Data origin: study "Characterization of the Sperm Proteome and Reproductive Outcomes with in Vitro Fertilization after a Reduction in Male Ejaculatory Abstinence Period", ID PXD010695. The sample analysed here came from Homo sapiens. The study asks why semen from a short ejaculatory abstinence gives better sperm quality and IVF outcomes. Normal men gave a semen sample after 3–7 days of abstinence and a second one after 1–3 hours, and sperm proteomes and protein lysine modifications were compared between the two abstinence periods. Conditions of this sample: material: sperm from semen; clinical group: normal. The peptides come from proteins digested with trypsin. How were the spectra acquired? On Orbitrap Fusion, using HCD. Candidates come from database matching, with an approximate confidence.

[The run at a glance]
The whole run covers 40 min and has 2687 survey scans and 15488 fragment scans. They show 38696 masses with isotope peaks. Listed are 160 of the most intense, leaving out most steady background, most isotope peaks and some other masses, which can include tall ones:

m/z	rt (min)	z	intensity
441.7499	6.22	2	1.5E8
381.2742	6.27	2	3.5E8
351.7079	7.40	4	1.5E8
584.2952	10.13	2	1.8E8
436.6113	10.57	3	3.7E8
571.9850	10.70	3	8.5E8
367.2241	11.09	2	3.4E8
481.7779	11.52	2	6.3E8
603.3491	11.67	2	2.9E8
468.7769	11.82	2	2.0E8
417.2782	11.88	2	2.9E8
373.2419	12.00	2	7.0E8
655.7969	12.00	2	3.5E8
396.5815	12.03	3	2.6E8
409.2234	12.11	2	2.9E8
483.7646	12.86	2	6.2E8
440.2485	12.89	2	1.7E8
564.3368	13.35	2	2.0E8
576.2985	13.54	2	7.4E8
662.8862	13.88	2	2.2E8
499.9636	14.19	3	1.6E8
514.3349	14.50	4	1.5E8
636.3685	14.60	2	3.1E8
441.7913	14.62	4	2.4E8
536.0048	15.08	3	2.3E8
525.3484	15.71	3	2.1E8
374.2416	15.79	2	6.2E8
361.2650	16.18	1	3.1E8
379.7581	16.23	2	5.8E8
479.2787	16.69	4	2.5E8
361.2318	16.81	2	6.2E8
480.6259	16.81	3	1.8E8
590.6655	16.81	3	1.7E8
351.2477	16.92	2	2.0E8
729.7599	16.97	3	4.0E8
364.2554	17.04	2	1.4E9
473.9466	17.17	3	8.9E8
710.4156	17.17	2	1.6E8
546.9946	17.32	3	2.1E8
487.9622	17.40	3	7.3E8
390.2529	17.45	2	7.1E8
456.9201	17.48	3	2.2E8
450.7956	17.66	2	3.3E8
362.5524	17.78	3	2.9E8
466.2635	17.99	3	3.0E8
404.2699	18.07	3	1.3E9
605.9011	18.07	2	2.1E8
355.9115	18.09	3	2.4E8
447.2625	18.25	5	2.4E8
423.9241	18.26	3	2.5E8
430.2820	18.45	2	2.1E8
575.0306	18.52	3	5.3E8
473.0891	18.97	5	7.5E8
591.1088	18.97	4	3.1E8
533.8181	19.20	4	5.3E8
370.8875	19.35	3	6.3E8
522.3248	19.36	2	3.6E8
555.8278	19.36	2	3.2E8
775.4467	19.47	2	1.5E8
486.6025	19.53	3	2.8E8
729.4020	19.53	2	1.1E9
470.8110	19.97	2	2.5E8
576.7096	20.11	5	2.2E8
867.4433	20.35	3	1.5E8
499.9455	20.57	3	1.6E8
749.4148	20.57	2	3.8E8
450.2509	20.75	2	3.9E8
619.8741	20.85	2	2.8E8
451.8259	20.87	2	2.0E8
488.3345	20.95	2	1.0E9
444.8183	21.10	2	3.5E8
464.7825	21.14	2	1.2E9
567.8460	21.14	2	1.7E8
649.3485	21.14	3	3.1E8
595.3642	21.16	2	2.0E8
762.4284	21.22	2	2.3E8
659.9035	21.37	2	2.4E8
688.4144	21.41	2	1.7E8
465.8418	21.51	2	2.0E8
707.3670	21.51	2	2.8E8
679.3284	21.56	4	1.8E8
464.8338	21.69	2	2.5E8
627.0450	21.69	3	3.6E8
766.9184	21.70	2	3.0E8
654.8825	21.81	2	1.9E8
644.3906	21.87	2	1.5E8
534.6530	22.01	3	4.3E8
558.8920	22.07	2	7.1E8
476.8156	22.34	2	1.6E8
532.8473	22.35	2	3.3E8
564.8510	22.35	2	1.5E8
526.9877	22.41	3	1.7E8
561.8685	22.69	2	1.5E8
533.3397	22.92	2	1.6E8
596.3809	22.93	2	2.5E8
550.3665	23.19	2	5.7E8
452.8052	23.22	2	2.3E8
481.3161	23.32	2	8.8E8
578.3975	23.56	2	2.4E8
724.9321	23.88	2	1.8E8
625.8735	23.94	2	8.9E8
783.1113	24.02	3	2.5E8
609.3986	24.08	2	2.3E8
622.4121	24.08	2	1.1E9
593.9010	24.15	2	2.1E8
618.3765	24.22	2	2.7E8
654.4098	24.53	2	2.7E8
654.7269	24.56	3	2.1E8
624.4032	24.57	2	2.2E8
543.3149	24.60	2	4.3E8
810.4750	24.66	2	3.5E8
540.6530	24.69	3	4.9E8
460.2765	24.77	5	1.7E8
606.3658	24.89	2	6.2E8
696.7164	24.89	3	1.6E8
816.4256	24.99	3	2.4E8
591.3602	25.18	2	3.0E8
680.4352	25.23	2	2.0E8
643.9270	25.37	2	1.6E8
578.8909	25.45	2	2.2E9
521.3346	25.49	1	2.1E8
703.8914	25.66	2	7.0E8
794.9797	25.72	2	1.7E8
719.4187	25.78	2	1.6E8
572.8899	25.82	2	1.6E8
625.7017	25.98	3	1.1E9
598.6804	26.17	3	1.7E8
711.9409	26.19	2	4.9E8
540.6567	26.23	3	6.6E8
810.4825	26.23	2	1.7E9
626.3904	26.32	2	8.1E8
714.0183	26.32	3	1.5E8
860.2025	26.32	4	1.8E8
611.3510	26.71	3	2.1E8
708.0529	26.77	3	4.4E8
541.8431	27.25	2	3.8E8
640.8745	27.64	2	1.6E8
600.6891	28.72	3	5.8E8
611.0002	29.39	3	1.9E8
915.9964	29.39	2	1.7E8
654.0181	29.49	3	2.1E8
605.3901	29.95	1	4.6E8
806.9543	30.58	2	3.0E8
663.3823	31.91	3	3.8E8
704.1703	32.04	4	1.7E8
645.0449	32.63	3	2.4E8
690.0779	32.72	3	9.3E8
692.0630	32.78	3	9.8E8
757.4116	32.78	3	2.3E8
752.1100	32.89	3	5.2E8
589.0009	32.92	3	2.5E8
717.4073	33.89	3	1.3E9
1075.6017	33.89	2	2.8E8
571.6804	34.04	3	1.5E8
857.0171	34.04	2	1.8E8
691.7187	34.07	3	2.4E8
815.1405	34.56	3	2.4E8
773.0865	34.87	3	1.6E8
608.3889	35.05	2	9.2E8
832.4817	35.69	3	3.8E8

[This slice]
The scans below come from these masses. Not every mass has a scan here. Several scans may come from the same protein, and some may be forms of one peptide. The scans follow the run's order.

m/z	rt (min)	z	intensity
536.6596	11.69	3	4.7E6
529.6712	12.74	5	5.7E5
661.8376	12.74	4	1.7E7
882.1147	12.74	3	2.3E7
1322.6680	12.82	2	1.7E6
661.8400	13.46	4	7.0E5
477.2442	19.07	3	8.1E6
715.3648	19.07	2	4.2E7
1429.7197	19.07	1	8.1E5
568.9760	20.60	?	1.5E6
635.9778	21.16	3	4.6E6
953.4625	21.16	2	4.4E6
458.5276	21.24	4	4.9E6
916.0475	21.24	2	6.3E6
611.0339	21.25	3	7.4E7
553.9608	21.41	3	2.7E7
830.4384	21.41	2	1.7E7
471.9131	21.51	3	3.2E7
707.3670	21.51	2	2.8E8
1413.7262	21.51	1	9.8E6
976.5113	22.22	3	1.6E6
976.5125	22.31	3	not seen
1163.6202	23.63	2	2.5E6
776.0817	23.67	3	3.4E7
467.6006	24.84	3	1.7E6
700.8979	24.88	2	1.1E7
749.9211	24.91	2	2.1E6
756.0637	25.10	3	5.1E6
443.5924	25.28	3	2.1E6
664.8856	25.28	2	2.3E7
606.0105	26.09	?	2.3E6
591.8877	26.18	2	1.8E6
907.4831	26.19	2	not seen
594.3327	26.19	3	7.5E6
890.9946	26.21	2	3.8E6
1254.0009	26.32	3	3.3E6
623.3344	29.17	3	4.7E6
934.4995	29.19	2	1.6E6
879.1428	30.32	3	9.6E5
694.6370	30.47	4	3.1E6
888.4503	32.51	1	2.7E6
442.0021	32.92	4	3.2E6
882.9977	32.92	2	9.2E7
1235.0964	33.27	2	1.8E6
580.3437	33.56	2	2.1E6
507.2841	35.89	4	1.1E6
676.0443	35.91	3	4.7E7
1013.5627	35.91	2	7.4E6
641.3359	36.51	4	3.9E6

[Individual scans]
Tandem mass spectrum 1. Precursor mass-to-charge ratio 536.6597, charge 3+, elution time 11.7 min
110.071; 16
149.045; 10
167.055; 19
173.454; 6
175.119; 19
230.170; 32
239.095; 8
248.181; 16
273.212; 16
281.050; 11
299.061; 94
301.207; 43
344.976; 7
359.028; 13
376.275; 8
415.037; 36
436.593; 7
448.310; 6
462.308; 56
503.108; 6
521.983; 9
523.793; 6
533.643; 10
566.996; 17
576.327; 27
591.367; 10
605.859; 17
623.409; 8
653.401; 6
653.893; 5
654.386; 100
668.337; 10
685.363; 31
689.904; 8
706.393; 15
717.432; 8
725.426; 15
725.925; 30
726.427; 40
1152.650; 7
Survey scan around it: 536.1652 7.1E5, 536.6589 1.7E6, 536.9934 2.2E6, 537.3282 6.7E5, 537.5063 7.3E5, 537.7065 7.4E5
Peptide matches:
- [TMT6plex]-APPAK[TMT6plex]PPSTQR (99%)
Labelled peaks:
y1	175.12
tag ion	230.17
a1	273.21
b1	301.21
y10+++	436.59
b5++	462.31
y9++	605.86
PPAK[TMT6plex] internal	623.41
b9++	653.40
y10++	654.39
y6-NH3	668.34
y6	685.36
b10++	717.43

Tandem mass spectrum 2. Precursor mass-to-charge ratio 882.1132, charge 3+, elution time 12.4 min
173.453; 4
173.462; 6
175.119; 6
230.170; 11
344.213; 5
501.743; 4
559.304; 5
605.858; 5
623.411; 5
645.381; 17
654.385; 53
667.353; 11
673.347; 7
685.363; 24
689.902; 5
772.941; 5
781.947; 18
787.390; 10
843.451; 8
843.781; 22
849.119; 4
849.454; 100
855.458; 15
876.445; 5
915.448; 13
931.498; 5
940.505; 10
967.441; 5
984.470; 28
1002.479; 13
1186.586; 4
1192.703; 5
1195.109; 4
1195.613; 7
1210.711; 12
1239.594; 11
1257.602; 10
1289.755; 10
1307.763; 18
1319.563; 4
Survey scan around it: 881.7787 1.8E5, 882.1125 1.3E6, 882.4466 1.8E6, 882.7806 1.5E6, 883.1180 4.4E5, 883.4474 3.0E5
Against scan 1, the neutral mass is about 1036.36 Da heavier. The peaks in common include that scan's y1, y6, y9++ and y10++.
Peptide matches:
- [TMT6plex]-NTNNNQSPS[Phospho]APPAK[TMT6plex]PPSTQR (90%)
- [TMT6plex]-NTNNNQS[Phospho]PSAPPAK[TMT6plex]PPSTQR (5%)
Positional isomers that this scan does not fully resolve.
Labelled peaks (first sequence):
y1	175.12
tag ion	230.17
b1	344.21
b3	559.30
y9++	605.86
PPAK[TMT6plex] internal	623.41
y10-H2O++	645.38
y10++	654.39
y6-H2O	667.35
b4	673.35
y6	685.36
y11++	689.90
y13-H3PO4++	772.94
b5	787.39
prec-H3PO4+++	849.45
prec-NH3+++	876.45
b6	915.45
b14-H3PO4++	931.50
b7-H2O	984.47
b7	1002.48
y9-H2O	1192.70
y9	1210.71
b10-H3PO4	1239.59
y10-H2O	1289.76
y10	1307.76
b10-H2O	1319.56

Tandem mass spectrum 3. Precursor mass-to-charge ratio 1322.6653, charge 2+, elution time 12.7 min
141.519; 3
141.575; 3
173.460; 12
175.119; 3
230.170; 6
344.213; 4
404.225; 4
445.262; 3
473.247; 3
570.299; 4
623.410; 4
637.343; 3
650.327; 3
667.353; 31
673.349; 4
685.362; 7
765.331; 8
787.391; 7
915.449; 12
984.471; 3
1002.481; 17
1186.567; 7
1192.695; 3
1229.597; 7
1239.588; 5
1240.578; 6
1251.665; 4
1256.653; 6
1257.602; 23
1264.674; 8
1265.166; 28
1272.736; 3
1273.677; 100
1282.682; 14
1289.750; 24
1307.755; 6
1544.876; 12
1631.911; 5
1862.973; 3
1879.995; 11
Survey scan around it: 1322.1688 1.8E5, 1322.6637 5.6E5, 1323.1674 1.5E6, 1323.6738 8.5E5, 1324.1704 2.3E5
Same neutral mass as scan 2, at another charge and at about the same time. A modification may sit on another residue here, which would move the fragments between the two sites. Recurring here: scan 2's b1, b4, b5, b6, b7 and y1.
Peptide matches:
- [TMT6plex]-NTNNNQSPSAPPAK[TMT6plex]PPS[Phospho]TQR (98%)
Labelled peaks:
y1	175.12
tag ion	230.17
b1	344.21
y3	404.23
b2	445.26
y4-H3PO4	473.25
y5-H3PO4	570.30
PPAK[TMT6plex] internal	623.41
y6-H3PO4	667.35
b4	673.35
y10-H2O++	685.36
y6	765.33
b5	787.39
b6	915.45
b7-H2O	984.47
b7	1002.48
b9	1186.57
y9-H3PO4	1192.70
b10-H2O	1239.59
b10-NH3	1240.58
b10	1257.60
prec-H3PO4++	1273.68
y10-H3PO4	1289.75
y13-H3PO4	1544.88
y14-H3PO4	1631.91
b14-NH3	1862.97
b14	1880.00

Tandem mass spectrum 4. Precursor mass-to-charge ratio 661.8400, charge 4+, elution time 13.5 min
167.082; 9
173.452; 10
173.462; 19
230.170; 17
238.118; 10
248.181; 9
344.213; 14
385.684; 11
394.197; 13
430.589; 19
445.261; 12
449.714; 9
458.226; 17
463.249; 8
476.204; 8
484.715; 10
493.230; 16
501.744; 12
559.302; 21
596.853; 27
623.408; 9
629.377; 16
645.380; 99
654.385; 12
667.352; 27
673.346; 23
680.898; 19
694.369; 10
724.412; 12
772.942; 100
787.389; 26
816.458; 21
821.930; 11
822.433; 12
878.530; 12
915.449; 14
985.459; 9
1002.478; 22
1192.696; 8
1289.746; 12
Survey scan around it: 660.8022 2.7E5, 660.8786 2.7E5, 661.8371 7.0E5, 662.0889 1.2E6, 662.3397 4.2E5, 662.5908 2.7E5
The same neutral mass as scan 2, at another charge. A modification may sit on another residue here, which would move the fragments between the two sites. Recurring here: that scan's b1, b3, b4, b5, b6 and b7.
Peptide matches:
- [TMT6plex]-NTNNNQSPSAPPAK[TMT6plex]PPS[Phospho]TQR (75%)
- [TMT6plex]-NTNNNQSPSAPPAK[TMT6plex]PPST[Phospho]QR (15%)
Positional isomers that this scan does not fully resolve.
Labelled peaks (first sequence):
tag ion	230.17
b1	344.21
b2	445.26
y10+++	463.25
b3	559.30
y9-H3PO4++	596.85
PPAK[TMT6plex] internal	623.41
y10-H3PO4++	645.38
y6-H3PO4	667.35
b4	673.35
y11-H3PO4++	680.90
y10++	694.37
y12-H3PO4++	724.41
y13-H3PO4++	772.94
b5	787.39
y14-H3PO4++	816.46
y13++	821.93
y13++ 13C	822.43
b6	915.45
b7-NH3	985.46
b7	1002.48
y9-H3PO4	1192.70
y10-H3PO4	1289.75

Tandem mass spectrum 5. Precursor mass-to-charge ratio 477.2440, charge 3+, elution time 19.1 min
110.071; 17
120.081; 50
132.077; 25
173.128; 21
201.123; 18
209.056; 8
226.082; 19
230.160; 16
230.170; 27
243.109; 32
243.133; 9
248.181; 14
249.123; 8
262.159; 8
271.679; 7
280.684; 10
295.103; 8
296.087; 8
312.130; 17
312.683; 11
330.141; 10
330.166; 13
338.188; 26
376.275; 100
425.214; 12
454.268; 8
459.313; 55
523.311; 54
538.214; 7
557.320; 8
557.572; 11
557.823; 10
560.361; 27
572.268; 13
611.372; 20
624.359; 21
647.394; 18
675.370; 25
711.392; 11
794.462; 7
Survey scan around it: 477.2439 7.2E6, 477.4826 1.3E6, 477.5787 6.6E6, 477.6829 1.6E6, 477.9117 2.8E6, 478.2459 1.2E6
Peptide matches:
- NQSLEFSTM[Oxidation]K[TMT6plex] (99%)
Labelled peaks:
imm(F)	120.08
SL-CO internal	173.13
SL internal	201.12
b2-NH3	226.08
y2-CH4SO++	230.16
tag ion	230.17
b2	243.11
LE internal	243.13
y2++	262.16
y3-CH4SO++	280.68
b3-H2O	312.13
y3++	312.68
b3	330.14
SLE internal	330.17
y1	376.28
b4-H2O	425.21
y2-CH4SO	459.31
y2	523.31
y3-CH4SO	560.36
b5	572.27
y3	624.36
y4-CH4SO	647.39
y4	711.39
y5-CH4SO	794.46

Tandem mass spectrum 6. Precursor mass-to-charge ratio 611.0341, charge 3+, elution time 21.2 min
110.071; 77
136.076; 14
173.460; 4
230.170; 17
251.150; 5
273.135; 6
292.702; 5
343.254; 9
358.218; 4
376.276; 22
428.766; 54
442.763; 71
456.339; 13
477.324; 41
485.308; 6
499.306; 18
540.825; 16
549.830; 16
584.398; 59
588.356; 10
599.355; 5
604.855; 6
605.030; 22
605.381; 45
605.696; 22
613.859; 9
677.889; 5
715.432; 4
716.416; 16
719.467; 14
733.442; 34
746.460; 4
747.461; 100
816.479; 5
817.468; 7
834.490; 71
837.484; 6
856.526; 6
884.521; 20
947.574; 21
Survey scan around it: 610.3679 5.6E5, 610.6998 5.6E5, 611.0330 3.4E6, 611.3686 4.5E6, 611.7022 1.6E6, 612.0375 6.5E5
Peptide matches:
- [TMT6plex]-LIQYHLTQQTK[TMT6plex] (99%)
Labelled peaks:
imm(H)	110.07
imm(Y)	136.08
tag ion	230.17
HL internal	251.15
b1	343.25
y4-H2O++	358.22
y1	376.28
b5++	442.76
b2	456.34
y2	477.32
b6++	499.31
b7-H2O++	540.83
b7++	549.83
b3	584.40
y3-NH3	588.36
b8-H2O++	604.86
prec-H2O+++	605.03
y3	605.38
b8++	613.86
b9++	677.89
y4-H2O	715.43
y4-NH3	716.42
a4	719.47
y4	733.44
b4	747.46
y5-H2O	816.48
y5-NH3	817.47
y5	834.49
a5	856.53
b5	884.52
y6	947.57

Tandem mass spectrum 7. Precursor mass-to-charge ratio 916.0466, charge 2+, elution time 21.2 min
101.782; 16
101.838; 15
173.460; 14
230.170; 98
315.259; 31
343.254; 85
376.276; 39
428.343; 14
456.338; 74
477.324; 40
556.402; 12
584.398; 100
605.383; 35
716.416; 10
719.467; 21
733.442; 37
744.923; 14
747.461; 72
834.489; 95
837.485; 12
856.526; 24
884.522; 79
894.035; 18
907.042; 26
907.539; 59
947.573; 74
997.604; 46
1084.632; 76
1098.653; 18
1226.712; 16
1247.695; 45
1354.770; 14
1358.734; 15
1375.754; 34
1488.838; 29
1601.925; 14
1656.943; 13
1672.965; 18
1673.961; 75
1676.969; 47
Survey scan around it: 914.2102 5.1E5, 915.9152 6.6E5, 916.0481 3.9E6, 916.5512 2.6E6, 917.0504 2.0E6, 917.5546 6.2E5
Same neutral mass as scan 6, in a different charge state and at about the same time. Shared peaks include that scan's b4, b5, y1, y2, y3, y4, y5 and y6.
Peptide matches:
- [TMT6plex]-LIQYHLTQQTK[TMT6plex] (99%)
Labelled peaks:
tag ion	230.17
a1	315.26
b1	343.25
y1	376.28
a2	428.34
b2	456.34
y2	477.32
a3	556.40
b3	584.40
y3	605.38
y4-NH3	716.42
a4	719.47
y4	733.44
y10++	744.92
b4	747.46
y5	834.49
a5	856.53
b5	884.52
prec-H2O++	907.04
prec-NH3++	907.54
y6	947.57
b6	997.60
y7	1084.63
b7	1098.65
b8	1226.71
y8	1247.70
b9	1354.77
y9-NH3	1358.73
y9	1375.75
y10	1488.84

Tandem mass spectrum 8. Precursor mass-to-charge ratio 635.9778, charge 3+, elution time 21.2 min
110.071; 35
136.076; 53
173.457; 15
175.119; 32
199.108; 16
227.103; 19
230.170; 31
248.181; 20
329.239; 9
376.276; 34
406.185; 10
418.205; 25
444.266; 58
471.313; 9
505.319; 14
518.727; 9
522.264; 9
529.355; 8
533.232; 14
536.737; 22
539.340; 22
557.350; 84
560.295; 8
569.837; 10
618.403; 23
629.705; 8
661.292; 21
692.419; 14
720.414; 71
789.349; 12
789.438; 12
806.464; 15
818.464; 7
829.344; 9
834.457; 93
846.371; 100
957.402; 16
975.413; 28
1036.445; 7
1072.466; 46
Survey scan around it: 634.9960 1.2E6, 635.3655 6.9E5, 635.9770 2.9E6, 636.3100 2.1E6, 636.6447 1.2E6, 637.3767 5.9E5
Peptide matches:
- [TMT6plex]-VDLYNPEGQQDQDR (99%)
Labelled peaks:
imm(Y)	136.08
y1	175.12
PE-CO internal	199.11
PE internal	227.10
tag ion	230.17
b1	329.24
y3	418.21
b2	444.27
a3	529.36
y4	533.23
y9++	536.74
b3-H2O	539.34
b3	557.35
y5	661.29
a4	692.42
b4	720.41
y6	789.35
a5	806.46
y7-NH3	829.34
b5	834.46
y7	846.37
y8-H2O	957.40
y8	975.41
y9	1072.47

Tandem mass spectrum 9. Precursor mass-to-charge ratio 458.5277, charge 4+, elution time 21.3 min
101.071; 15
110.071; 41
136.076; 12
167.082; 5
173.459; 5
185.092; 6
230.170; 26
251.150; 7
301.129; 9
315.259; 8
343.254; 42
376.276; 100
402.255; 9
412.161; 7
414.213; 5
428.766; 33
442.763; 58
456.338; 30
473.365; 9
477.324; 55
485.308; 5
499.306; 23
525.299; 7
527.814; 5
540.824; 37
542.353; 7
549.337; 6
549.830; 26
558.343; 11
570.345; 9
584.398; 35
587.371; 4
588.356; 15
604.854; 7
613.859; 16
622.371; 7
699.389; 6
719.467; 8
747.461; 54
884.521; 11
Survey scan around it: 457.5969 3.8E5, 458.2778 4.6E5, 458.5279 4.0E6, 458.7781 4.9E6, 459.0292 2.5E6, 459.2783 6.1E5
Same neutral mass as scan 6, in a different charge state and at about the same time. Recurring here: scan 6's b4, b5, b5++, b6++, b7++, b8++, y1 and y2.
Peptide matches:
- [TMT6plex]-LIQYHLTQQTK[TMT6plex] (99%)
Labelled peaks:
imm(Q)	101.07
imm(H)	110.07
imm(Y)	136.08
tag ion	230.17
HL internal	251.15
YH internal	301.13
a1	315.26
b1	343.25
y1	376.28
YHL internal	414.21
b5++	442.76
b2	456.34
y2	477.32
b6++	499.31
b7-H2O++	540.82
b7++	549.83
b3	584.40
y3-H2O	587.37
y3-NH3	588.36
b8-H2O++	604.85
b8++	613.86
a4	719.47
b4	747.46
b5	884.52

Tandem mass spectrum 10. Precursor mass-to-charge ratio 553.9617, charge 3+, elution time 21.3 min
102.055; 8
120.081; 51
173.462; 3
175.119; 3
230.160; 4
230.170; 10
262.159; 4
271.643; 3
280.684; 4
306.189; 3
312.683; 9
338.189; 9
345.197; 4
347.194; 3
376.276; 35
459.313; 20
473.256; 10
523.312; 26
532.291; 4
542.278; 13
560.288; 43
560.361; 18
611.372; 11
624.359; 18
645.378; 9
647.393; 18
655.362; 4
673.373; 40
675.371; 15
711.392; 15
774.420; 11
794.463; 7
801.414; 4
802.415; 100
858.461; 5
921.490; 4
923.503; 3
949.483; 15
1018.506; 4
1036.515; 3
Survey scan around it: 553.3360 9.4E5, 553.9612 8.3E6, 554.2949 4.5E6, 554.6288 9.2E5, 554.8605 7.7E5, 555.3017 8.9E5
Against scan 5, the neutral mass is about 230.15 Da heavier. Recurring here: that scan's y1, y2, y2++, y3, y3++ and y4. Shifted by that mass: scan 5's b2 to 473.26, b3 to 560.29, b5 to 802.42.
Peptide matches:
- [TMT6plex]-N[Deamidated]QSLEFSTM[Oxidation]K[TMT6plex] (99%)
Labelled peaks:
imm(E)	102.06
imm(F)	120.08
y2-CH4SO++	230.16
tag ion	230.17
y2++	262.16
y3-CH4SO++	280.68
y3++	312.68
b1	345.20
y4-H2O++	347.19
y1	376.28
y2-CH4SO	459.31
b2	473.26
y2	523.31
a3	532.29
b3-H2O	542.28
b3	560.29
y3-CH4SO	560.36
y3	624.36
a4	645.38
y4-CH4SO	647.39
b4-H2O	655.36
b4	673.37
y4	711.39
a5	774.42
y5-CH4SO	794.46
b5	802.42
y5	858.46
a6	921.49
y6-CH4SO	923.50
b6	949.48
b7-H2O	1018.51
b7	1036.52

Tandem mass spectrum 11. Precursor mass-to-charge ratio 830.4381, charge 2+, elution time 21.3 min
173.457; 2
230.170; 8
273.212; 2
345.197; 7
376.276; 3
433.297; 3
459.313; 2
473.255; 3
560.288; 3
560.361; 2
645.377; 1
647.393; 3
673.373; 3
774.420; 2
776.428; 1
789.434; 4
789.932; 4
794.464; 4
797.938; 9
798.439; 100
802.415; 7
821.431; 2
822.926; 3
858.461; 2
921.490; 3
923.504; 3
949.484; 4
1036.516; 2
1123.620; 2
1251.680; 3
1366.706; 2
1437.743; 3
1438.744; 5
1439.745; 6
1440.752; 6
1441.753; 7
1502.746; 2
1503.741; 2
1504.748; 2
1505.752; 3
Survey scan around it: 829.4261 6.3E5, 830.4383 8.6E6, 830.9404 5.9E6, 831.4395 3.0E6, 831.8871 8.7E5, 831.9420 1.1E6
Same neutral mass as scan 10, in a different charge state and at about the same time. Shared peaks include scan 10's b2, b3, b4, b5, b6, b7, y1 and y5.
Peptide matches:
- [TMT6plex]-N[Deamidated]QSLEFSTM[Oxidation]K[TMT6plex] (99%)
Labelled peaks:
tag ion	230.17
b1	345.20
y1	376.28
y2-CH4SO	459.31
b2	473.26
b3	560.29
y3-CH4SO	560.36
a4	645.38
y4-CH4SO	647.39
b4	673.37
a5	774.42
y5-CH4SO	794.46
prec-CH4SO++	798.44
b5	802.42
prec-H2O++	821.43
y5	858.46
a6	921.49
y6-CH4SO	923.50
b6	949.48
b7	1036.52
y8-CH4SO	1123.62
y9-CH4SO	1251.68

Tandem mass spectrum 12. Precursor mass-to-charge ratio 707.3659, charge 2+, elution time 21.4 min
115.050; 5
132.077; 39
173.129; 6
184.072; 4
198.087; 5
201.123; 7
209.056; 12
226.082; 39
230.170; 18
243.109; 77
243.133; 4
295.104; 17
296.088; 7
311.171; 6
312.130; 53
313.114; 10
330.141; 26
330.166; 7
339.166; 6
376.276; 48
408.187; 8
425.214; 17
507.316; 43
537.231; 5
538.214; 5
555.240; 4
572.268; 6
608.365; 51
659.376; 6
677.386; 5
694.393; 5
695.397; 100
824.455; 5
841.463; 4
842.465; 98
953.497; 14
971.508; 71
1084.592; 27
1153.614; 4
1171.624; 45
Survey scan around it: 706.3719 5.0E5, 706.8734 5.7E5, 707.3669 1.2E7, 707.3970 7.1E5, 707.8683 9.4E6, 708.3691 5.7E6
Compared with scan 5, this peptide measures about 15.99 Da lighter. Recurring here: that scan's b2, b3, b5 and y1. Shifted by that mass: that scan's y2 to 507.32, y3 to 608.37, y4 to 695.40.
Peptide matches:
- NQSLEFSTMK[TMT6plex] (99%)
Labelled peaks:
SL-CO internal	173.13
SL internal	201.12
b2-NH3	226.08
tag ion	230.17
b2	243.11
LE internal	243.13
b3-H2O	312.13
b3-NH3	313.11
b3	330.14
SLE internal	330.17
y1	376.28
b4-H2O	425.21
y2	507.32
b5-NH3	555.24
b5	572.27
y3	608.37
y4-H2O	677.39
y4	695.40
y5-H2O	824.46
y5	842.47
y6-H2O	953.50
y6	971.51
y7	1084.59
y8-H2O	1153.61
y8	1171.62

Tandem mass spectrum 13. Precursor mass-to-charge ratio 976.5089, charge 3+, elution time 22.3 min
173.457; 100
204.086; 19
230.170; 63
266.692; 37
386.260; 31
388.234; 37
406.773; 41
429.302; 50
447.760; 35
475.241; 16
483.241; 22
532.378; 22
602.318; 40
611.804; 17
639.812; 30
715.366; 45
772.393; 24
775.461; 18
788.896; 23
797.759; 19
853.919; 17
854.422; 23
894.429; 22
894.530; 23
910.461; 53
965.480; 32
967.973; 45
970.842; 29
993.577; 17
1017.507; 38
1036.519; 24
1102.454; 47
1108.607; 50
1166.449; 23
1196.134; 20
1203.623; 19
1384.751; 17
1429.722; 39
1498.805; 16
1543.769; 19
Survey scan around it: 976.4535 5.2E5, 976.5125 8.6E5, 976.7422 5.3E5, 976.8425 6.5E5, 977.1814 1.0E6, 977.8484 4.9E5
Peptide matches:
- [TMT6plex]-GVC[Trioxidation]K[TMT6plex]VDLYNPEGQQDQDRK[TMT6plex] (90%)
Labelled peaks:
tag ion	230.17
y2++	266.69
b2	386.26
y4++	388.23
b4++	447.76
y2	532.38
y8++	602.32
y10++	715.37
y11++	772.39
y4	775.46
y16+++	797.76
y12++	853.92
y12++ 13C	854.42
y13++	910.46
y14++	967.97
prec-NH3+++	970.84
b5	993.58
y15++	1017.51
b6	1108.61
y16++	1196.13
y8	1203.62
b8	1384.75
y10	1429.72
b9	1498.81
y11	1543.77

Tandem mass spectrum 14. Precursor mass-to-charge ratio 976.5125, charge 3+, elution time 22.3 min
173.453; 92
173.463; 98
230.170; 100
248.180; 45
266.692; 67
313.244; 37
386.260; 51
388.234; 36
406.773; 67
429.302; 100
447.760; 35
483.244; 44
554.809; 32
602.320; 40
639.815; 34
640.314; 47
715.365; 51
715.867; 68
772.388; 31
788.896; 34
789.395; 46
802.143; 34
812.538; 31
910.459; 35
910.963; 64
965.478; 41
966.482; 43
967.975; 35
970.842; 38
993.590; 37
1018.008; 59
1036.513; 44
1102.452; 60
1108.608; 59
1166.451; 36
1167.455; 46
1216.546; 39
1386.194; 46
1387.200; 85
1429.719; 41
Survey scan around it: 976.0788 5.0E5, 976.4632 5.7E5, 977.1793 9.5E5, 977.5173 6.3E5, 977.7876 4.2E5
Same precursor as scan 13 and at about the same time. Shared peaks include scan 13's y2++, y4++, y8++, y10, y10++, y11++, y13++ and y14++.
Peptide matches:
- [TMT6plex]-GVC[Trioxidation]K[TMT6plex]VDLYNPEGQQDQDRK[TMT6plex] (90%)
Labelled peaks:
tag ion	230.17
y2++	266.69
b2	386.26
y4++	388.23
b4++	447.76
b6++	554.81
y8++	602.32
y10++	715.37
y10++ 13C	715.87
y11++	772.39
y13++	910.46
y13++ 13C	910.96
y14++	967.98
prec-NH3+++	970.84
b5	993.59
b6	1108.61
y10	1429.72

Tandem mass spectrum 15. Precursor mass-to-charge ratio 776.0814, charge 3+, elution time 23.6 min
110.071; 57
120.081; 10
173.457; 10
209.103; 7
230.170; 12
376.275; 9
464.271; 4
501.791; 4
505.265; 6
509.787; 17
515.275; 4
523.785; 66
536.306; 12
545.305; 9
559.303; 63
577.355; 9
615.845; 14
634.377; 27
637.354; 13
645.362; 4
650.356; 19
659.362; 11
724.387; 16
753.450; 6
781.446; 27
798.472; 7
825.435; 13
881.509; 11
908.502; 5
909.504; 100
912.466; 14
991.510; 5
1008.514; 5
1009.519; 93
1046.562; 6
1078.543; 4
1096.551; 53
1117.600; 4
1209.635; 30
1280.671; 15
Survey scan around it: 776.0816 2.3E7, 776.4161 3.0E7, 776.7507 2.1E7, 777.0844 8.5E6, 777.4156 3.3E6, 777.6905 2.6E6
Peptide matches:
- [TMT6plex]-YALGFQHALSPSTSTC[Carbamidomethyl]K[TMT6plex] (99%)
Labelled peaks:
imm(H)	110.07
imm(F)	120.08
HA internal	209.10
tag ion	230.17
y1	376.28
b2	464.27
y7++	505.27
b7-NH3++	515.28
b7++	523.79
y2	536.31
b8++	559.30
b3	577.36
b9++	615.85
b4	634.38
y3	637.35
b10-H2O++	650.36
b10++	659.36
y4	724.39
a5	753.45
b5	781.45
y5	825.44
a6	881.51
b6	909.50
y6	912.47
y7-H2O	991.51
y7	1009.52
b7	1046.56
y8-H2O	1078.54
y8	1096.55
b8	1117.60
y9	1209.64
y10	1280.67

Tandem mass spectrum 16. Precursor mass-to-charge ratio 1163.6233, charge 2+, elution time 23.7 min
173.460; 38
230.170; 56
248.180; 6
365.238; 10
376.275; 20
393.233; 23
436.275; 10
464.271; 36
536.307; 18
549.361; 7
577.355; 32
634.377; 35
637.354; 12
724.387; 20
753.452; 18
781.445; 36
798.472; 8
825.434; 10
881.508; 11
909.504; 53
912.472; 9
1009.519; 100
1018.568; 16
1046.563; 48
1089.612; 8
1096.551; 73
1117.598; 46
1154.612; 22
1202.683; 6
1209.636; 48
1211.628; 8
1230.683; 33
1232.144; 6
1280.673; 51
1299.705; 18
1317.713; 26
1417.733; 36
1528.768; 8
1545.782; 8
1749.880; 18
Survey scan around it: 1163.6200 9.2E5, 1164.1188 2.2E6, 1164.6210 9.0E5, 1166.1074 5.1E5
Same neutral mass as scan 15, in a different charge state and at about the same time. The peaks in common include scan 15's y3, y4, y5, y6, y7, y8, y9 and y10.
Peptide matches:
- [TMT6plex]-YALGFQHALSPSTSTC[Carbamidomethyl]K[TMT6plex] (99%)
Labelled peaks:
tag ion	230.17
a1	365.24
y1	376.28
b1	393.23
a2	436.28
b2	464.27
y2	536.31
a3	549.36
b3	577.36
b4	634.38
y3	637.35
y4	724.39
a5	753.45
b5	781.45
y5	825.43
a6	881.51
b6	909.50
y6	912.47
y7	1009.52
a7	1018.57
b7	1046.56
a8	1089.61
y8	1096.55
b8	1117.60
prec-H2O++	1154.61
a9	1202.68
y9	1209.64
b9	1230.68
y10	1280.67
b10-H2O	1299.71
b10	1317.71
y11	1417.73
y12-NH3	1528.77
y12	1545.78
y14	1749.88

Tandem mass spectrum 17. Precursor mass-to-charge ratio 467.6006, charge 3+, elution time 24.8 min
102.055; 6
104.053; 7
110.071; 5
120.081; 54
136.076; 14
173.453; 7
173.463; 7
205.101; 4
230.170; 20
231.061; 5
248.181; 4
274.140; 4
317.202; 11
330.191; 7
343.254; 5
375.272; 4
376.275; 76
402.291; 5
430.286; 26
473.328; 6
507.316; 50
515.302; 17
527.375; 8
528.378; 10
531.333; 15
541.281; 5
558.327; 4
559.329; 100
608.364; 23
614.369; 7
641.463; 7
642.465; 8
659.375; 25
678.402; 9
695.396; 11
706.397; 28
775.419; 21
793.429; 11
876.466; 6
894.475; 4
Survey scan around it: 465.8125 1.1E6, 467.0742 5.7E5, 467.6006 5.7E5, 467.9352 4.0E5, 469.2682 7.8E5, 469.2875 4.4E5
Relative to scan 12, the neutral mass is about 12.94 Da lighter. Shared peaks include that scan's y1, y2, y3 and y4. Shifted by that mass: scan 12's b3 to 317.20 (b1 here), b5 to 559.33 (b3 here).
Peptide matches:
- [TMT6plex]-SLEFSTMK[TMT6plex] (99%)
Labelled peaks:
imm(E)	102.06
imm(M)	104.05
imm(F)	120.08
tag ion	230.17
b1	317.20
y1	376.28
a2	402.29
b2	430.29
y2	507.32
a3	531.33
b3	559.33
y3	608.36
a4	678.40
y4	695.40
b4	706.40
b5-H2O	775.42
b5	793.43
b6-H2O	876.47
b6	894.48

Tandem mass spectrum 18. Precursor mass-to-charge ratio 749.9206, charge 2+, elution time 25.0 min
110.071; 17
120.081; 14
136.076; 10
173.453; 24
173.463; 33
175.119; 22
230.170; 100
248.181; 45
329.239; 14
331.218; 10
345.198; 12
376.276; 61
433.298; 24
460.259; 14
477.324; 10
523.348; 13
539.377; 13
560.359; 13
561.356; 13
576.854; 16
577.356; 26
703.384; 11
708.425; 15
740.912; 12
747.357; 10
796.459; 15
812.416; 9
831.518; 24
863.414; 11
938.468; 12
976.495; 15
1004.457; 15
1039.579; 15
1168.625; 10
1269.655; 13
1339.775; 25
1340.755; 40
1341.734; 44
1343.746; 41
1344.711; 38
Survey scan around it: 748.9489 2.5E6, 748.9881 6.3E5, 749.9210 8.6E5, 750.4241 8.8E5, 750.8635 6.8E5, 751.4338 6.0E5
Peptide matches:
- [TMT6plex]-TEGSVC[Carbamidomethyl]LFK[TMT6plex] (99%)
Labelled peaks:
imm(F)	120.08
tag ion	230.17
b1	331.22
y1	376.28
b2	460.26
y2	523.35
b5	703.38
prec-H2O++	740.91
y4	796.46
b6	863.41
b7	976.50
y7	1039.58
y8	1168.63

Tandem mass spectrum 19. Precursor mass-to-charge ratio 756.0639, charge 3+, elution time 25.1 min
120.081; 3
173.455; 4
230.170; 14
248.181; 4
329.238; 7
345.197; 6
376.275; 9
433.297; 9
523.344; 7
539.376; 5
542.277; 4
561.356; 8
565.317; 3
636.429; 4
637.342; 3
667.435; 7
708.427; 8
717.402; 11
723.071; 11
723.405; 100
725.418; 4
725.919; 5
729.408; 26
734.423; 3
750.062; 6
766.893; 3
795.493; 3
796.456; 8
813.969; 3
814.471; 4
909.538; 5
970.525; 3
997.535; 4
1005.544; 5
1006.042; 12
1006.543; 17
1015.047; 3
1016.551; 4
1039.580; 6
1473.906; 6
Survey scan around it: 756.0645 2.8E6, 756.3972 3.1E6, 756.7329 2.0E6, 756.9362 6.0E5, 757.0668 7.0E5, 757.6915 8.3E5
Against scan 18, this peptide measures about 767.34 Da heavier. Recurring here: scan 18's y1, y2, y4 and y7.
Peptide matches:
- [TMT6plex]-DQS[Phospho]K[TMT6plex]TEGSVC[Carbamidomethyl]LFK[TMT6plex] (95%)
Labelled peaks:
imm(F)	120.08
tag ion	230.17
b1	345.20
y1	376.28
y2	523.34
b3-H3PO4	542.28
b6-H3PO4++	565.32
y3	636.43
b8-H3PO4++	637.34
prec-H3PO4+++	723.41
prec-H2O+++	750.06
b10-H3PO4++	766.89
y4	796.46
y10++	813.97
y10++ 13C	814.47
y7	1039.58

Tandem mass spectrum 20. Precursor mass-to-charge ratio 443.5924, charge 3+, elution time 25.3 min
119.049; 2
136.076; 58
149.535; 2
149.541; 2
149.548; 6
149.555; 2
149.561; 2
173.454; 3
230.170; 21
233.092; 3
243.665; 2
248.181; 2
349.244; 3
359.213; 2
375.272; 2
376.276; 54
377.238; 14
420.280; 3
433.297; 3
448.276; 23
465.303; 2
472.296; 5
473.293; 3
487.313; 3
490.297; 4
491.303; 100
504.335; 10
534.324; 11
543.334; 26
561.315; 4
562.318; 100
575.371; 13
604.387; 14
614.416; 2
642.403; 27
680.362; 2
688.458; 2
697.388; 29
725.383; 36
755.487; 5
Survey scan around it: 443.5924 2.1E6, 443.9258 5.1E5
Peptide matches:
- [TMT6plex]-FANYIDK[TMT6plex] (99%)
Labelled peaks:
imm(Y)	136.08
tag ion	230.17
a1	349.24
y1	376.28
b1	377.24
a2	420.28
b2	448.28
y2-H2O	473.29
y2	491.30
a3	534.32
b3	562.32
y3	604.39
a4	697.39
b4	725.38

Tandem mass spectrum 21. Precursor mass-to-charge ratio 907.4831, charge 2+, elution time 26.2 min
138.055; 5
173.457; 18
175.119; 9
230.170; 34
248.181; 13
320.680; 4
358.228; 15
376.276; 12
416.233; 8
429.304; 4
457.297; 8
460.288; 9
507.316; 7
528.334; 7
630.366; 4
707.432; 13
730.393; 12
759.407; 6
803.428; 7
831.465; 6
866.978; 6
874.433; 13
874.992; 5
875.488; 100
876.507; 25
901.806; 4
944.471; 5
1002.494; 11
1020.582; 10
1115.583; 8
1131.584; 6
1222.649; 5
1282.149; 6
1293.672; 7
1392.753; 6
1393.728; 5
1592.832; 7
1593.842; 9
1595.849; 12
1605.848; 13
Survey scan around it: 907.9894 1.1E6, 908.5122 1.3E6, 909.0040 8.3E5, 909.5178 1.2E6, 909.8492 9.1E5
Peptide matches:
- [TMT6plex]-QVASDM[Oxidation]MVSLMK[TMT6plex] (55%)
- [TMT6plex]-QVASDMM[Oxidation]VSLMK[TMT6plex] (40%)
Positional isomers that this scan does not fully resolve.
Labelled peaks (first sequence):
tag ion	230.17
b1	358.23
y1	376.28
a2	429.30
b2	457.30
y2	507.32
b3	528.33
y4	707.43
b5	730.39
prec-CH4SO++	875.49
b7-CH4SO	944.47
y7-CH4SO	1020.58
y10-CH4SO	1293.67

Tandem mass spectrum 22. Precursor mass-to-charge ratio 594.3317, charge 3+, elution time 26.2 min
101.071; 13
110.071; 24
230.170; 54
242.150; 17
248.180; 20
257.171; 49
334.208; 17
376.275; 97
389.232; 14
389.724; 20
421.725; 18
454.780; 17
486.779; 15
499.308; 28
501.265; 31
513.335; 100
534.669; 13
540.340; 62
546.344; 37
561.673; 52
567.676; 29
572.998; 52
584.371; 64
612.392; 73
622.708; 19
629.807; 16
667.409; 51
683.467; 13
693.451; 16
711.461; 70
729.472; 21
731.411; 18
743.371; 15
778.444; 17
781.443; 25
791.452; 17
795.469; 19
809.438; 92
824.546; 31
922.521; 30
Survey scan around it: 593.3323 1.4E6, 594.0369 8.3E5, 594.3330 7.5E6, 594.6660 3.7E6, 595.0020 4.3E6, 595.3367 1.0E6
Peptide matches:
- [TMT6plex]-LSS[Phospho]LVIQM[Oxidation]AHK[TMT6plex] (50%)
- [TMT6plex]-LS[Phospho]SLVIQM[Oxidation]AHK[TMT6plex] (45%)
Positional isomers that this scan does not fully resolve.
Labelled peaks (first sequence):
imm(Q)	101.07
imm(H)	110.07
tag ion	230.17
IQ internal	242.15
y2++	257.17
y1	376.28
y5-NH3++	421.73
y6-CH4SO++	454.78
y6++	486.78
b3-H3PO4	499.31
y2	513.34
prec-H3PO4+++	561.67
prec-CH4SO+++	573.00
y3	584.37
b4-H3PO4	612.39
y4-CH4SO	667.41
b5-H3PO4	711.46
y4	731.41
a5	781.44
y5-CH4SO	795.47
b5	809.44
b6-H3PO4	824.55
b6	922.52

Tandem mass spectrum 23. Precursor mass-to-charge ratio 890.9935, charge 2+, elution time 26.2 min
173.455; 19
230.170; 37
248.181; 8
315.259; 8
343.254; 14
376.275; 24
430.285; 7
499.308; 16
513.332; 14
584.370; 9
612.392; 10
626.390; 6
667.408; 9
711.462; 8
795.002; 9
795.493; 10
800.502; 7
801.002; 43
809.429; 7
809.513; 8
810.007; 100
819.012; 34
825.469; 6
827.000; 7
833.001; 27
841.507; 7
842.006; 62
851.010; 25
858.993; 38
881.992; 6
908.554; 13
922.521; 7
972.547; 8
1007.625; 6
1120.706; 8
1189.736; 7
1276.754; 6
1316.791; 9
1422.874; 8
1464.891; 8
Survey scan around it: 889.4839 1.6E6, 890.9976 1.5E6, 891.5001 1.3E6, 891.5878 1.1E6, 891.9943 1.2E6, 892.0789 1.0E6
Peptide matches:
- [TMT6plex]-LSS[Phospho]LVIQM[Oxidation]AHK[TMT6plex] (95%)
Labelled peaks:
tag ion	230.17
a1	315.26
b1	343.25
y1	376.28
b2	430.29
b3-H3PO4	499.31
y2	513.33
y3	584.37
b4-H3PO4	612.39
y4-CH4SO	667.41
b5-H3PO4	711.46
b5	809.43
prec-H3PO4++	842.01
prec-CH4SO++	858.99
prec-H2O++	881.99
y6-CH4SO	908.55
b6	922.52
y6	972.55
y8-CH4SO	1120.71

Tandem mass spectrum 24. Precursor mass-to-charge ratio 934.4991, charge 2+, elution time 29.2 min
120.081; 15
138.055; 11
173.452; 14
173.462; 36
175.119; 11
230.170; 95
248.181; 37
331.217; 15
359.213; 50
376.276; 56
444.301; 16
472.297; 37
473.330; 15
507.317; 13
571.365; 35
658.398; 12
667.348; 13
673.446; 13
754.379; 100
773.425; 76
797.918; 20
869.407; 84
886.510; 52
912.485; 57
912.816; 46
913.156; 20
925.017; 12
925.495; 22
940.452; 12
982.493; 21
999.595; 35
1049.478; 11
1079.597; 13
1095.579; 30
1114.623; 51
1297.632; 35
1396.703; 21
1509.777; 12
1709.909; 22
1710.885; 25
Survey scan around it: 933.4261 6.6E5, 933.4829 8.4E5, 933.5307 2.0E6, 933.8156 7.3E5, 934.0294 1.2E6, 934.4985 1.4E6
Peptide matches:
- [TMT6plex]-EIVSDLIDSC[Carbamidomethyl]MK[TMT6plex] (99%)
Labelled peaks:
tag ion	230.17
a1	331.22
b1	359.21
y1	376.28
a2	444.30
b2	472.30
y2	507.32
b3	571.37
b4	658.40
y3	667.35
y4	754.38
b5	773.43
y5	869.41
b6	886.51
prec-H2O++	925.50
y6	982.49
b7	999.60
y7	1095.58
b8	1114.62
y9	1297.63
y10	1396.70
y11	1509.78

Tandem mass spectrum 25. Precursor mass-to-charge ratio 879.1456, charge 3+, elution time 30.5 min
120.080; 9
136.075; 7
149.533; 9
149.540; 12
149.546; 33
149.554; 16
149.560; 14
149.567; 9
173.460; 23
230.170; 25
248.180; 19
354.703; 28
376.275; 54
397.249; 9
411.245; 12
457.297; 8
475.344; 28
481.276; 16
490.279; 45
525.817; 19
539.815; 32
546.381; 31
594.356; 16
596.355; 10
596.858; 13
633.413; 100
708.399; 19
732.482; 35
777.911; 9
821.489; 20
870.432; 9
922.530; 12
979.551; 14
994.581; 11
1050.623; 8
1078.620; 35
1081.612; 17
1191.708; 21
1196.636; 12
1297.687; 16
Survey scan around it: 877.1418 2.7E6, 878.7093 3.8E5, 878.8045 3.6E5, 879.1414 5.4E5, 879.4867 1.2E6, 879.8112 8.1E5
Peptide matches:
- [TMT6plex]-NLHNITGVLM[Oxidation]TDSDFVSAVK[TMT6plex] (99%)
Labelled peaks:
imm(F)	120.08
tag ion	230.17
b4++	354.70
y1	376.28
b5++	411.25
b2	457.30
y2	475.34
b7-H2O++	481.28
b7++	490.28
b8++	539.82
y3	546.38
b3	594.36
b9++	596.36
b9++ 13C	596.86
y4	633.41
b4	708.40
y5	732.48
b12++	777.91
b5	821.49
b14-NH3++	870.43
b6	922.53
b7	979.55
y7	994.58
a8	1050.62
b8	1078.62
y8	1081.61
b9	1191.71
y9	1196.64
y10	1297.69

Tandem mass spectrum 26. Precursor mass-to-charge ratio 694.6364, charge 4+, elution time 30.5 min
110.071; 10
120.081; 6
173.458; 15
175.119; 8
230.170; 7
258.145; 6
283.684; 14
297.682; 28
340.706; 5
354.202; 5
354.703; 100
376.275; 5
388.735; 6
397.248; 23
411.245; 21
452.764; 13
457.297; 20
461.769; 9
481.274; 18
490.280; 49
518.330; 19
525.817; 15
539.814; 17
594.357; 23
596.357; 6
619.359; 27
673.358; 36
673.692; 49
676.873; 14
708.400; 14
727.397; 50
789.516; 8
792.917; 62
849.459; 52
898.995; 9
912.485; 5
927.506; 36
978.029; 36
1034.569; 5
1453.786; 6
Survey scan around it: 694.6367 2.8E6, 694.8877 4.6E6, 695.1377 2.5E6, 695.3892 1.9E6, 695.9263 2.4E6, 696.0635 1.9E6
Compared with scan 25, the neutral mass is about 140.10 Da heavier. Shared peaks include scan 25's b2, b3, b4, b4++, b5++, b7++, b8++ and b9++.
Peptide matches:
- [TMT6plex]-NLHNITGVLMTDSDFVSAVK[TMT6plex]R (99%)
Labelled peaks:
imm(H)	110.07
imm(F)	120.08
y1	175.12
tag ion	230.17
TGV internal	258.15
b3++	297.68
b4++	354.70
b5++	411.25
b6-H2O++	452.76
b2	457.30
b6++	461.77
b7-H2O++	481.27
b7++	490.28
y7++	518.33
b8++	539.81
b3	594.36
b9++	596.36
y9++	619.36
y10++	676.87
b4	708.40
y11++	727.40
y5	789.52
y12++	792.92
y13++	849.46
y14++	899.00
y15++	927.51
y16++	978.03
y17++	1034.57
y11	1453.79

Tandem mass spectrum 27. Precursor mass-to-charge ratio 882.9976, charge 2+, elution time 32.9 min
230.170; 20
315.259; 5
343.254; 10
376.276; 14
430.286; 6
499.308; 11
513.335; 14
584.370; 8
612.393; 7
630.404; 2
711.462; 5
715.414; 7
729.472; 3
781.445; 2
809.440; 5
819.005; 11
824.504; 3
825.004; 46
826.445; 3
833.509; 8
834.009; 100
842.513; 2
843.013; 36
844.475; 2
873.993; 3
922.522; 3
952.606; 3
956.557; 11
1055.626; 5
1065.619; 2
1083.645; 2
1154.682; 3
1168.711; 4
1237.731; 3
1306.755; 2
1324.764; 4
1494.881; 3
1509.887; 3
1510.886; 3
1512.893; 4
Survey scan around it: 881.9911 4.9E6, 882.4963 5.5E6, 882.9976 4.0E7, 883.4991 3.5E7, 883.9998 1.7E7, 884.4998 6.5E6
Compared with scan 23, the neutral mass is about 15.99 Da lighter. Recurring here: that scan's b1, b2, b5, b6, y1, y2 and y3. Shifted by that mass: that scan's y6 to 956.56.
Peptide matches:
- [TMT6plex]-LSS[Phospho]LVIQMAHK[TMT6plex] (98%)
Labelled peaks:
tag ion	230.17
a1	315.26
b1	343.25
y1	376.28
b2	430.29
b3-H3PO4	499.31
y2	513.34
y3	584.37
b4-H3PO4	612.39
b5-H3PO4	711.46
y4	715.41
a5	781.45
b5	809.44
y5-NH3	826.45
prec-H3PO4++	834.01
prec-H2O++	873.99
b6	922.52
b7-H3PO4	952.61
y6	956.56
y7	1055.63
b8-H3PO4	1083.65
b9-H3PO4	1154.68
y8	1168.71
y9-H3PO4	1237.73
y10-H3PO4	1324.76

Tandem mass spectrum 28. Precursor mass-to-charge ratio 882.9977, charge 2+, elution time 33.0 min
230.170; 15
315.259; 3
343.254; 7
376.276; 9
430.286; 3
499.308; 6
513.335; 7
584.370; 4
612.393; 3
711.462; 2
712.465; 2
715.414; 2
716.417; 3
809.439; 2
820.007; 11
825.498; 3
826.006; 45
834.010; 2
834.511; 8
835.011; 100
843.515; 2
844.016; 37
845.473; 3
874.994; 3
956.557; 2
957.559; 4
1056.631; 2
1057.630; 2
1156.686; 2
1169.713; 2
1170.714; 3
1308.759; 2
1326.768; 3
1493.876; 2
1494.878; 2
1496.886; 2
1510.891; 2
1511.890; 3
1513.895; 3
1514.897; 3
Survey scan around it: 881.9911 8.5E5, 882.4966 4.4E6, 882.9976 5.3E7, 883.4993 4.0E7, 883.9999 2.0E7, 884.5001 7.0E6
The same precursor as scan 27 and at about the same time. Recurring here: that scan's b1, b2, b5, y1, y2, y3, y4 and y6.
Peptide matches:
- [TMT6plex]-LSS[Phospho]LVIQMAHK[TMT6plex] (95%)
Labelled peaks:
tag ion	230.17
a1	315.26
b1	343.25
y1	376.28
b2	430.29
b3-H3PO4	499.31
y2	513.34
y3	584.37
b4-H3PO4	612.39
b5-H3PO4	711.46
y4	715.41
b5	809.44
prec-H3PO4++	834.01
y6	956.56

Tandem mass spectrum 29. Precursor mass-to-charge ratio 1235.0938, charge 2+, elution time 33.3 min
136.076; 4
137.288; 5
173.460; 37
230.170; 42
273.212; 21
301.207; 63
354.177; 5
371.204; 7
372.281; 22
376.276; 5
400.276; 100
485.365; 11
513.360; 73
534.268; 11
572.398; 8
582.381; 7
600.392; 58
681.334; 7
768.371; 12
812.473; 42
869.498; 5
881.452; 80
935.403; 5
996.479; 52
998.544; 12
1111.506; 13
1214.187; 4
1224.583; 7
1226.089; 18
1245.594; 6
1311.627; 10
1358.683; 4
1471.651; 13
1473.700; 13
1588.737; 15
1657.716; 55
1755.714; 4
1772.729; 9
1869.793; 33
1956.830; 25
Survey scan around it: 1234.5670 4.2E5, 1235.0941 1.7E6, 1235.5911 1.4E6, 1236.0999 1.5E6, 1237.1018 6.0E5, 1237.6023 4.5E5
Peptide matches:
- [TMT6plex]-AVISPDGEC[Carbamidomethyl]SIDDLSFYVN[Ammonia-loss]R (70%)
Labelled peaks:
imm(Y)	136.08
tag ion	230.17
a1	273.21
b1	301.21
y3-NH3	354.18
y3	371.20
a2	372.28
b2	400.28
a3	485.37
b3	513.36
y4	534.27
a4	572.40
b4-H2O	582.38
b4	600.39
y5	681.33
y6	768.37
b6	812.47
b7	869.50
y7	881.45
y16++	935.40
y8	996.48
b8	998.54
y9	1111.51
y10	1224.58
prec-H2O++	1226.09
b10	1245.59
y11	1311.63
b11	1358.68
y12	1471.65
b12	1473.70
b13	1588.74
y14	1657.72
y15-NH3	1755.71
y15	1772.73
y16	1869.79
y17	1956.83

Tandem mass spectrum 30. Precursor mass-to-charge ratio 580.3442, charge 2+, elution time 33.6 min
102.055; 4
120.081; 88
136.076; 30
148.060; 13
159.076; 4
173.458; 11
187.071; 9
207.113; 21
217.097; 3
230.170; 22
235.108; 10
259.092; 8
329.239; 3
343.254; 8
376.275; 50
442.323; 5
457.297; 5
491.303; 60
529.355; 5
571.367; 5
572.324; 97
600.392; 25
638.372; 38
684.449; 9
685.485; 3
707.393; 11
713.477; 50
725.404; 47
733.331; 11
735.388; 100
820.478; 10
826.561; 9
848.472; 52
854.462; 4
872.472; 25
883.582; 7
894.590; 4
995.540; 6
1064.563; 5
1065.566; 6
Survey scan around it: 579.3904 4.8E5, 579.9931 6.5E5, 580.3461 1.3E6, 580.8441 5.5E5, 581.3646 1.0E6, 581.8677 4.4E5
Peptide matches:
- [TMT6plex]-LVSALIGEE (90%)
Labelled peaks:
imm(E)	102.06
y1	148.06
tag ion	230.17
y2-H2O	259.09
b1	343.25
b2	442.32
b3	529.36
b4	600.39
a5	685.49
b5	713.48
b6	826.56
b7	883.58

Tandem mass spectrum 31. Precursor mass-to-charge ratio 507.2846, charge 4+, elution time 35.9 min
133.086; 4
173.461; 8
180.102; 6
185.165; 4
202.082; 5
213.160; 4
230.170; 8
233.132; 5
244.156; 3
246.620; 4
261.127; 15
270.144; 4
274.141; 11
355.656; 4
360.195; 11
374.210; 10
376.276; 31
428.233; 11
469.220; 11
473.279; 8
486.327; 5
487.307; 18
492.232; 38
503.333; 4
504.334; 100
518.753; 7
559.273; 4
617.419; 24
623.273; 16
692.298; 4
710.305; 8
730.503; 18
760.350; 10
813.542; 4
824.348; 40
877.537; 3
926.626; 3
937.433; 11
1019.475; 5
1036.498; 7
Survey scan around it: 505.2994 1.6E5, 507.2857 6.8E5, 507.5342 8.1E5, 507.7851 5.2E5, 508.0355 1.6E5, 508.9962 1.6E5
Peptide matches:
- [TMT6plex]-M[Oxidation]DMSNIVLM[Oxidation]LIQK[TMT6plex] (99%)
Labelled peaks:
IV-CO internal	185.17
SN internal	202.08
IV internal	213.16
tag ion	230.17
LM[Oxidation]-CO internal	233.13
y2-NH3++	244.16
LM[Oxidation] internal	261.13
VLM[Oxidation] internal	360.20
LM[Oxidation]L internal	374.21
y1	376.28
b2-CH4SO	428.23
IVLM[Oxidation] internal	473.28
y2-H2O	486.33
y2-NH3	487.31
b2	492.23
y2	504.33
b3-CH4SO	559.27
y3	617.42
b3	623.27
b4-H2O	692.30
b4	710.31
y4	730.50
b5-CH4SO	760.35
y5-CH4SO	813.54
b5	824.35
y5	877.54
y6-CH4SO	926.63
b6	937.43
b7-NH3	1019.48
b7	1036.50

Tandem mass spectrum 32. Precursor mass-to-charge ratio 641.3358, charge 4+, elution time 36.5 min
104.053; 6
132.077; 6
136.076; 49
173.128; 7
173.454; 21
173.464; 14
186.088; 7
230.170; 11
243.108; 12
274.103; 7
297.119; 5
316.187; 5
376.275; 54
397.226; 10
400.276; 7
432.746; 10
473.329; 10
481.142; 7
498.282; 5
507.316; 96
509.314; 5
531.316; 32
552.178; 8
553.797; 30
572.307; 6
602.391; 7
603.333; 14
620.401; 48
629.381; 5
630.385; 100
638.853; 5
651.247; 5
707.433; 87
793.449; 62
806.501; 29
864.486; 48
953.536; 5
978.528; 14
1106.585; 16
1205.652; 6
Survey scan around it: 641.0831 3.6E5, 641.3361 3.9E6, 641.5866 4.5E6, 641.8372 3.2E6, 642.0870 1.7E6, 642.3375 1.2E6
Peptide matches:
- [TMT6plex]-GLMVYANQVASDMM[Oxidation]VSLMK[TMT6plex] (80%)
- [TMT6plex]-GLMVYANQVASDM[Oxidation]MVSLMK[TMT6plex] (20%)
Positional isomers that this scan does not fully resolve.
Labelled peaks (first sequence):
imm(M)	104.05
imm(Y)	136.08
AN internal	186.09
tag ion	230.17
NQ internal	243.11
ASD internal	274.10
y1	376.28
b2	400.28
SDMM[Oxidation] internal	481.14
y2	507.32
b3	531.32
y3-H2O	602.39
y3	620.40
b4	630.39
y4	707.43
b5	793.45
y5	806.50
b6	864.49
y6	953.54
b7	978.53
b8	1106.59
b9	1205.65

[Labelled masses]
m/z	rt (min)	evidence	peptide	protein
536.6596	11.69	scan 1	[TMT6plex]-APPAK[TMT6plex]PPSTQR	AKAP4
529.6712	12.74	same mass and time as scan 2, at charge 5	[TMT6plex]-NTNNNQSPS[Phospho]APPAK[TMT6plex]PPSTQR (site uncertain)	AKAP4
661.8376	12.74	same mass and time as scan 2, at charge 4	[TMT6plex]-NTNNNQSPS[Phospho]APPAK[TMT6plex]PPSTQR (site uncertain)	AKAP4
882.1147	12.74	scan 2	[TMT6plex]-NTNNNQSPS[Phospho]APPAK[TMT6plex]PPSTQR (site uncertain)	AKAP4
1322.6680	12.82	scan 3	[TMT6plex]-NTNNNQSPSAPPAK[TMT6plex]PPS[Phospho]TQR	AKAP4
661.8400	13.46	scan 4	[TMT6plex]-NTNNNQSPSAPPAK[TMT6plex]PPS[Phospho]TQR (site uncertain)	AKAP4
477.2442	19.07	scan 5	NQSLEFSTM[Oxidation]K[TMT6plex]	AKAP4
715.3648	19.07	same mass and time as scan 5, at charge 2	NQSLEFSTM[Oxidation]K[TMT6plex]	AKAP4
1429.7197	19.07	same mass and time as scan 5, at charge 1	NQSLEFSTM[Oxidation]K[TMT6plex]	AKAP4
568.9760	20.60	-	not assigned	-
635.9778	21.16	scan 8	[TMT6plex]-VDLYNPEGQQDQDR	AKAP4
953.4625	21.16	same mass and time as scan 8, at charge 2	[TMT6plex]-VDLYNPEGQQDQDR	AKAP4
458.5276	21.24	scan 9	[TMT6plex]-LIQYHLTQQTK[TMT6plex]	AKAP4
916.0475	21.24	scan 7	[TMT6plex]-LIQYHLTQQTK[TMT6plex]	AKAP4
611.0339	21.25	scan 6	[TMT6plex]-LIQYHLTQQTK[TMT6plex]	AKAP4
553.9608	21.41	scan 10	[TMT6plex]-N[Deamidated]QSLEFSTM[Oxidation]K[TMT6plex]	AKAP4
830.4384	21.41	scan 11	[TMT6plex]-N[Deamidated]QSLEFSTM[Oxidation]K[TMT6plex]	AKAP4
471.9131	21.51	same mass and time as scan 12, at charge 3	NQSLEFSTMK[TMT6plex]	AKAP4
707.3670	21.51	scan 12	NQSLEFSTMK[TMT6plex]	AKAP4
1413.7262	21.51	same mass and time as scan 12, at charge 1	NQSLEFSTMK[TMT6plex]	AKAP4
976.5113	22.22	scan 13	[TMT6plex]-GVC[Trioxidation]K[TMT6plex]VDLYNPEGQQDQDRK[TMT6plex]	AKAP4
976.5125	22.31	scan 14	[TMT6plex]-GVC[Trioxidation]K[TMT6plex]VDLYNPEGQQDQDRK[TMT6plex]	AKAP4
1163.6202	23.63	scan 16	[TMT6plex]-YALGFQHALSPSTSTC[Carbamidomethyl]K[TMT6plex]	AKAP4
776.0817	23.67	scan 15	[TMT6plex]-YALGFQHALSPSTSTC[Carbamidomethyl]K[TMT6plex]	AKAP4
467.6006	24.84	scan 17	[TMT6plex]-SLEFSTMK[TMT6plex]	AKAP4
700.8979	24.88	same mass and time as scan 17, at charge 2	[TMT6plex]-SLEFSTMK[TMT6plex]	AKAP4
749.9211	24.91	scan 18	[TMT6plex]-TEGSVC[Carbamidomethyl]LFK[TMT6plex]	AKAP4
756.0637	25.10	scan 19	[TMT6plex]-DQS[Phospho]K[TMT6plex]TEGSVC[Carbamidomethyl]LFK[TMT6plex]	AKAP4
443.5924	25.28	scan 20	[TMT6plex]-FANYIDK[TMT6plex]	VIM
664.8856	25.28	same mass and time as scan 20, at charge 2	[TMT6plex]-FANYIDK[TMT6plex]	VIM
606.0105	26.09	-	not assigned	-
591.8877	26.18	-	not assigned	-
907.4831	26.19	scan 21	[TMT6plex]-QVASDM[Oxidation]MVSLMK[TMT6plex] (site uncertain)	AKAP4
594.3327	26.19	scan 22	[TMT6plex]-LSS[Phospho]LVIQM[Oxidation]AHK[TMT6plex] (site uncertain)	AKAP4
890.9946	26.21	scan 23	[TMT6plex]-LSS[Phospho]LVIQM[Oxidation]AHK[TMT6plex]	AKAP4
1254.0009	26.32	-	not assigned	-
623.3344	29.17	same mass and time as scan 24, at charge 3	[TMT6plex]-EIVSDLIDSC[Carbamidomethyl]MK[TMT6plex]	AKAP4
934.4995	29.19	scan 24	[TMT6plex]-EIVSDLIDSC[Carbamidomethyl]MK[TMT6plex]	AKAP4
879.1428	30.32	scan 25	[TMT6plex]-NLHNITGVLM[Oxidation]TDSDFVSAVK[TMT6plex]	AKAP4
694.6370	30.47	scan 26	[TMT6plex]-NLHNITGVLMTDSDFVSAVK[TMT6plex]R	AKAP4
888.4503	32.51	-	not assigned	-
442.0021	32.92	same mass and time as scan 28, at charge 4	[TMT6plex]-LSS[Phospho]LVIQMAHK[TMT6plex]	AKAP4
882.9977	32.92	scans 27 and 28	[TMT6plex]-LSS[Phospho]LVIQMAHK[TMT6plex]	AKAP4
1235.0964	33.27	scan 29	[TMT6plex]-AVISPDGEC[Carbamidomethyl]SIDDLSFYVN[Ammonia-loss]R (uncertain)	AKAP4, if the peptide is right
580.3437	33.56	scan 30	[TMT6plex]-LVSALIGEE	AKAP4
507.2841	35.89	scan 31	[TMT6plex]-M[Oxidation]DMSNIVLM[Oxidation]LIQK[TMT6plex]	AKAP4
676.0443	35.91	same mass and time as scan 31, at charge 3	[TMT6plex]-M[Oxidation]DMSNIVLM[Oxidation]LIQK[TMT6plex]	AKAP4
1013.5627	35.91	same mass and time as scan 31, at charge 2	[TMT6plex]-M[Oxidation]DMSNIVLM[Oxidation]LIQK[TMT6plex]	AKAP4
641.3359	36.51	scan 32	[TMT6plex]-GLMVYANQVASDMM[Oxidation]VSLMK[TMT6plex] (site uncertain)	AKAP4

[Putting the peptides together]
- Scans 1, 2, 3, 4, 5, 6, 7, 8, 9, 10, 11, 12, 13, 14, 15, 16, 17, 18, 19, 21, 22, 23, 24, 25, 26, 27, 28, 30, 31 and 32: 18 peptides of A-kinase anchor protein 4 (AKAP4, Q5JQC9). These scans cover residues 22-40, 89-101, 121-137, 184-203, 224-234, 332-350, 377-409, 430-438, 462-471, 551-561 and 624-636 of its 854 residues. Scan 29 may belong here too.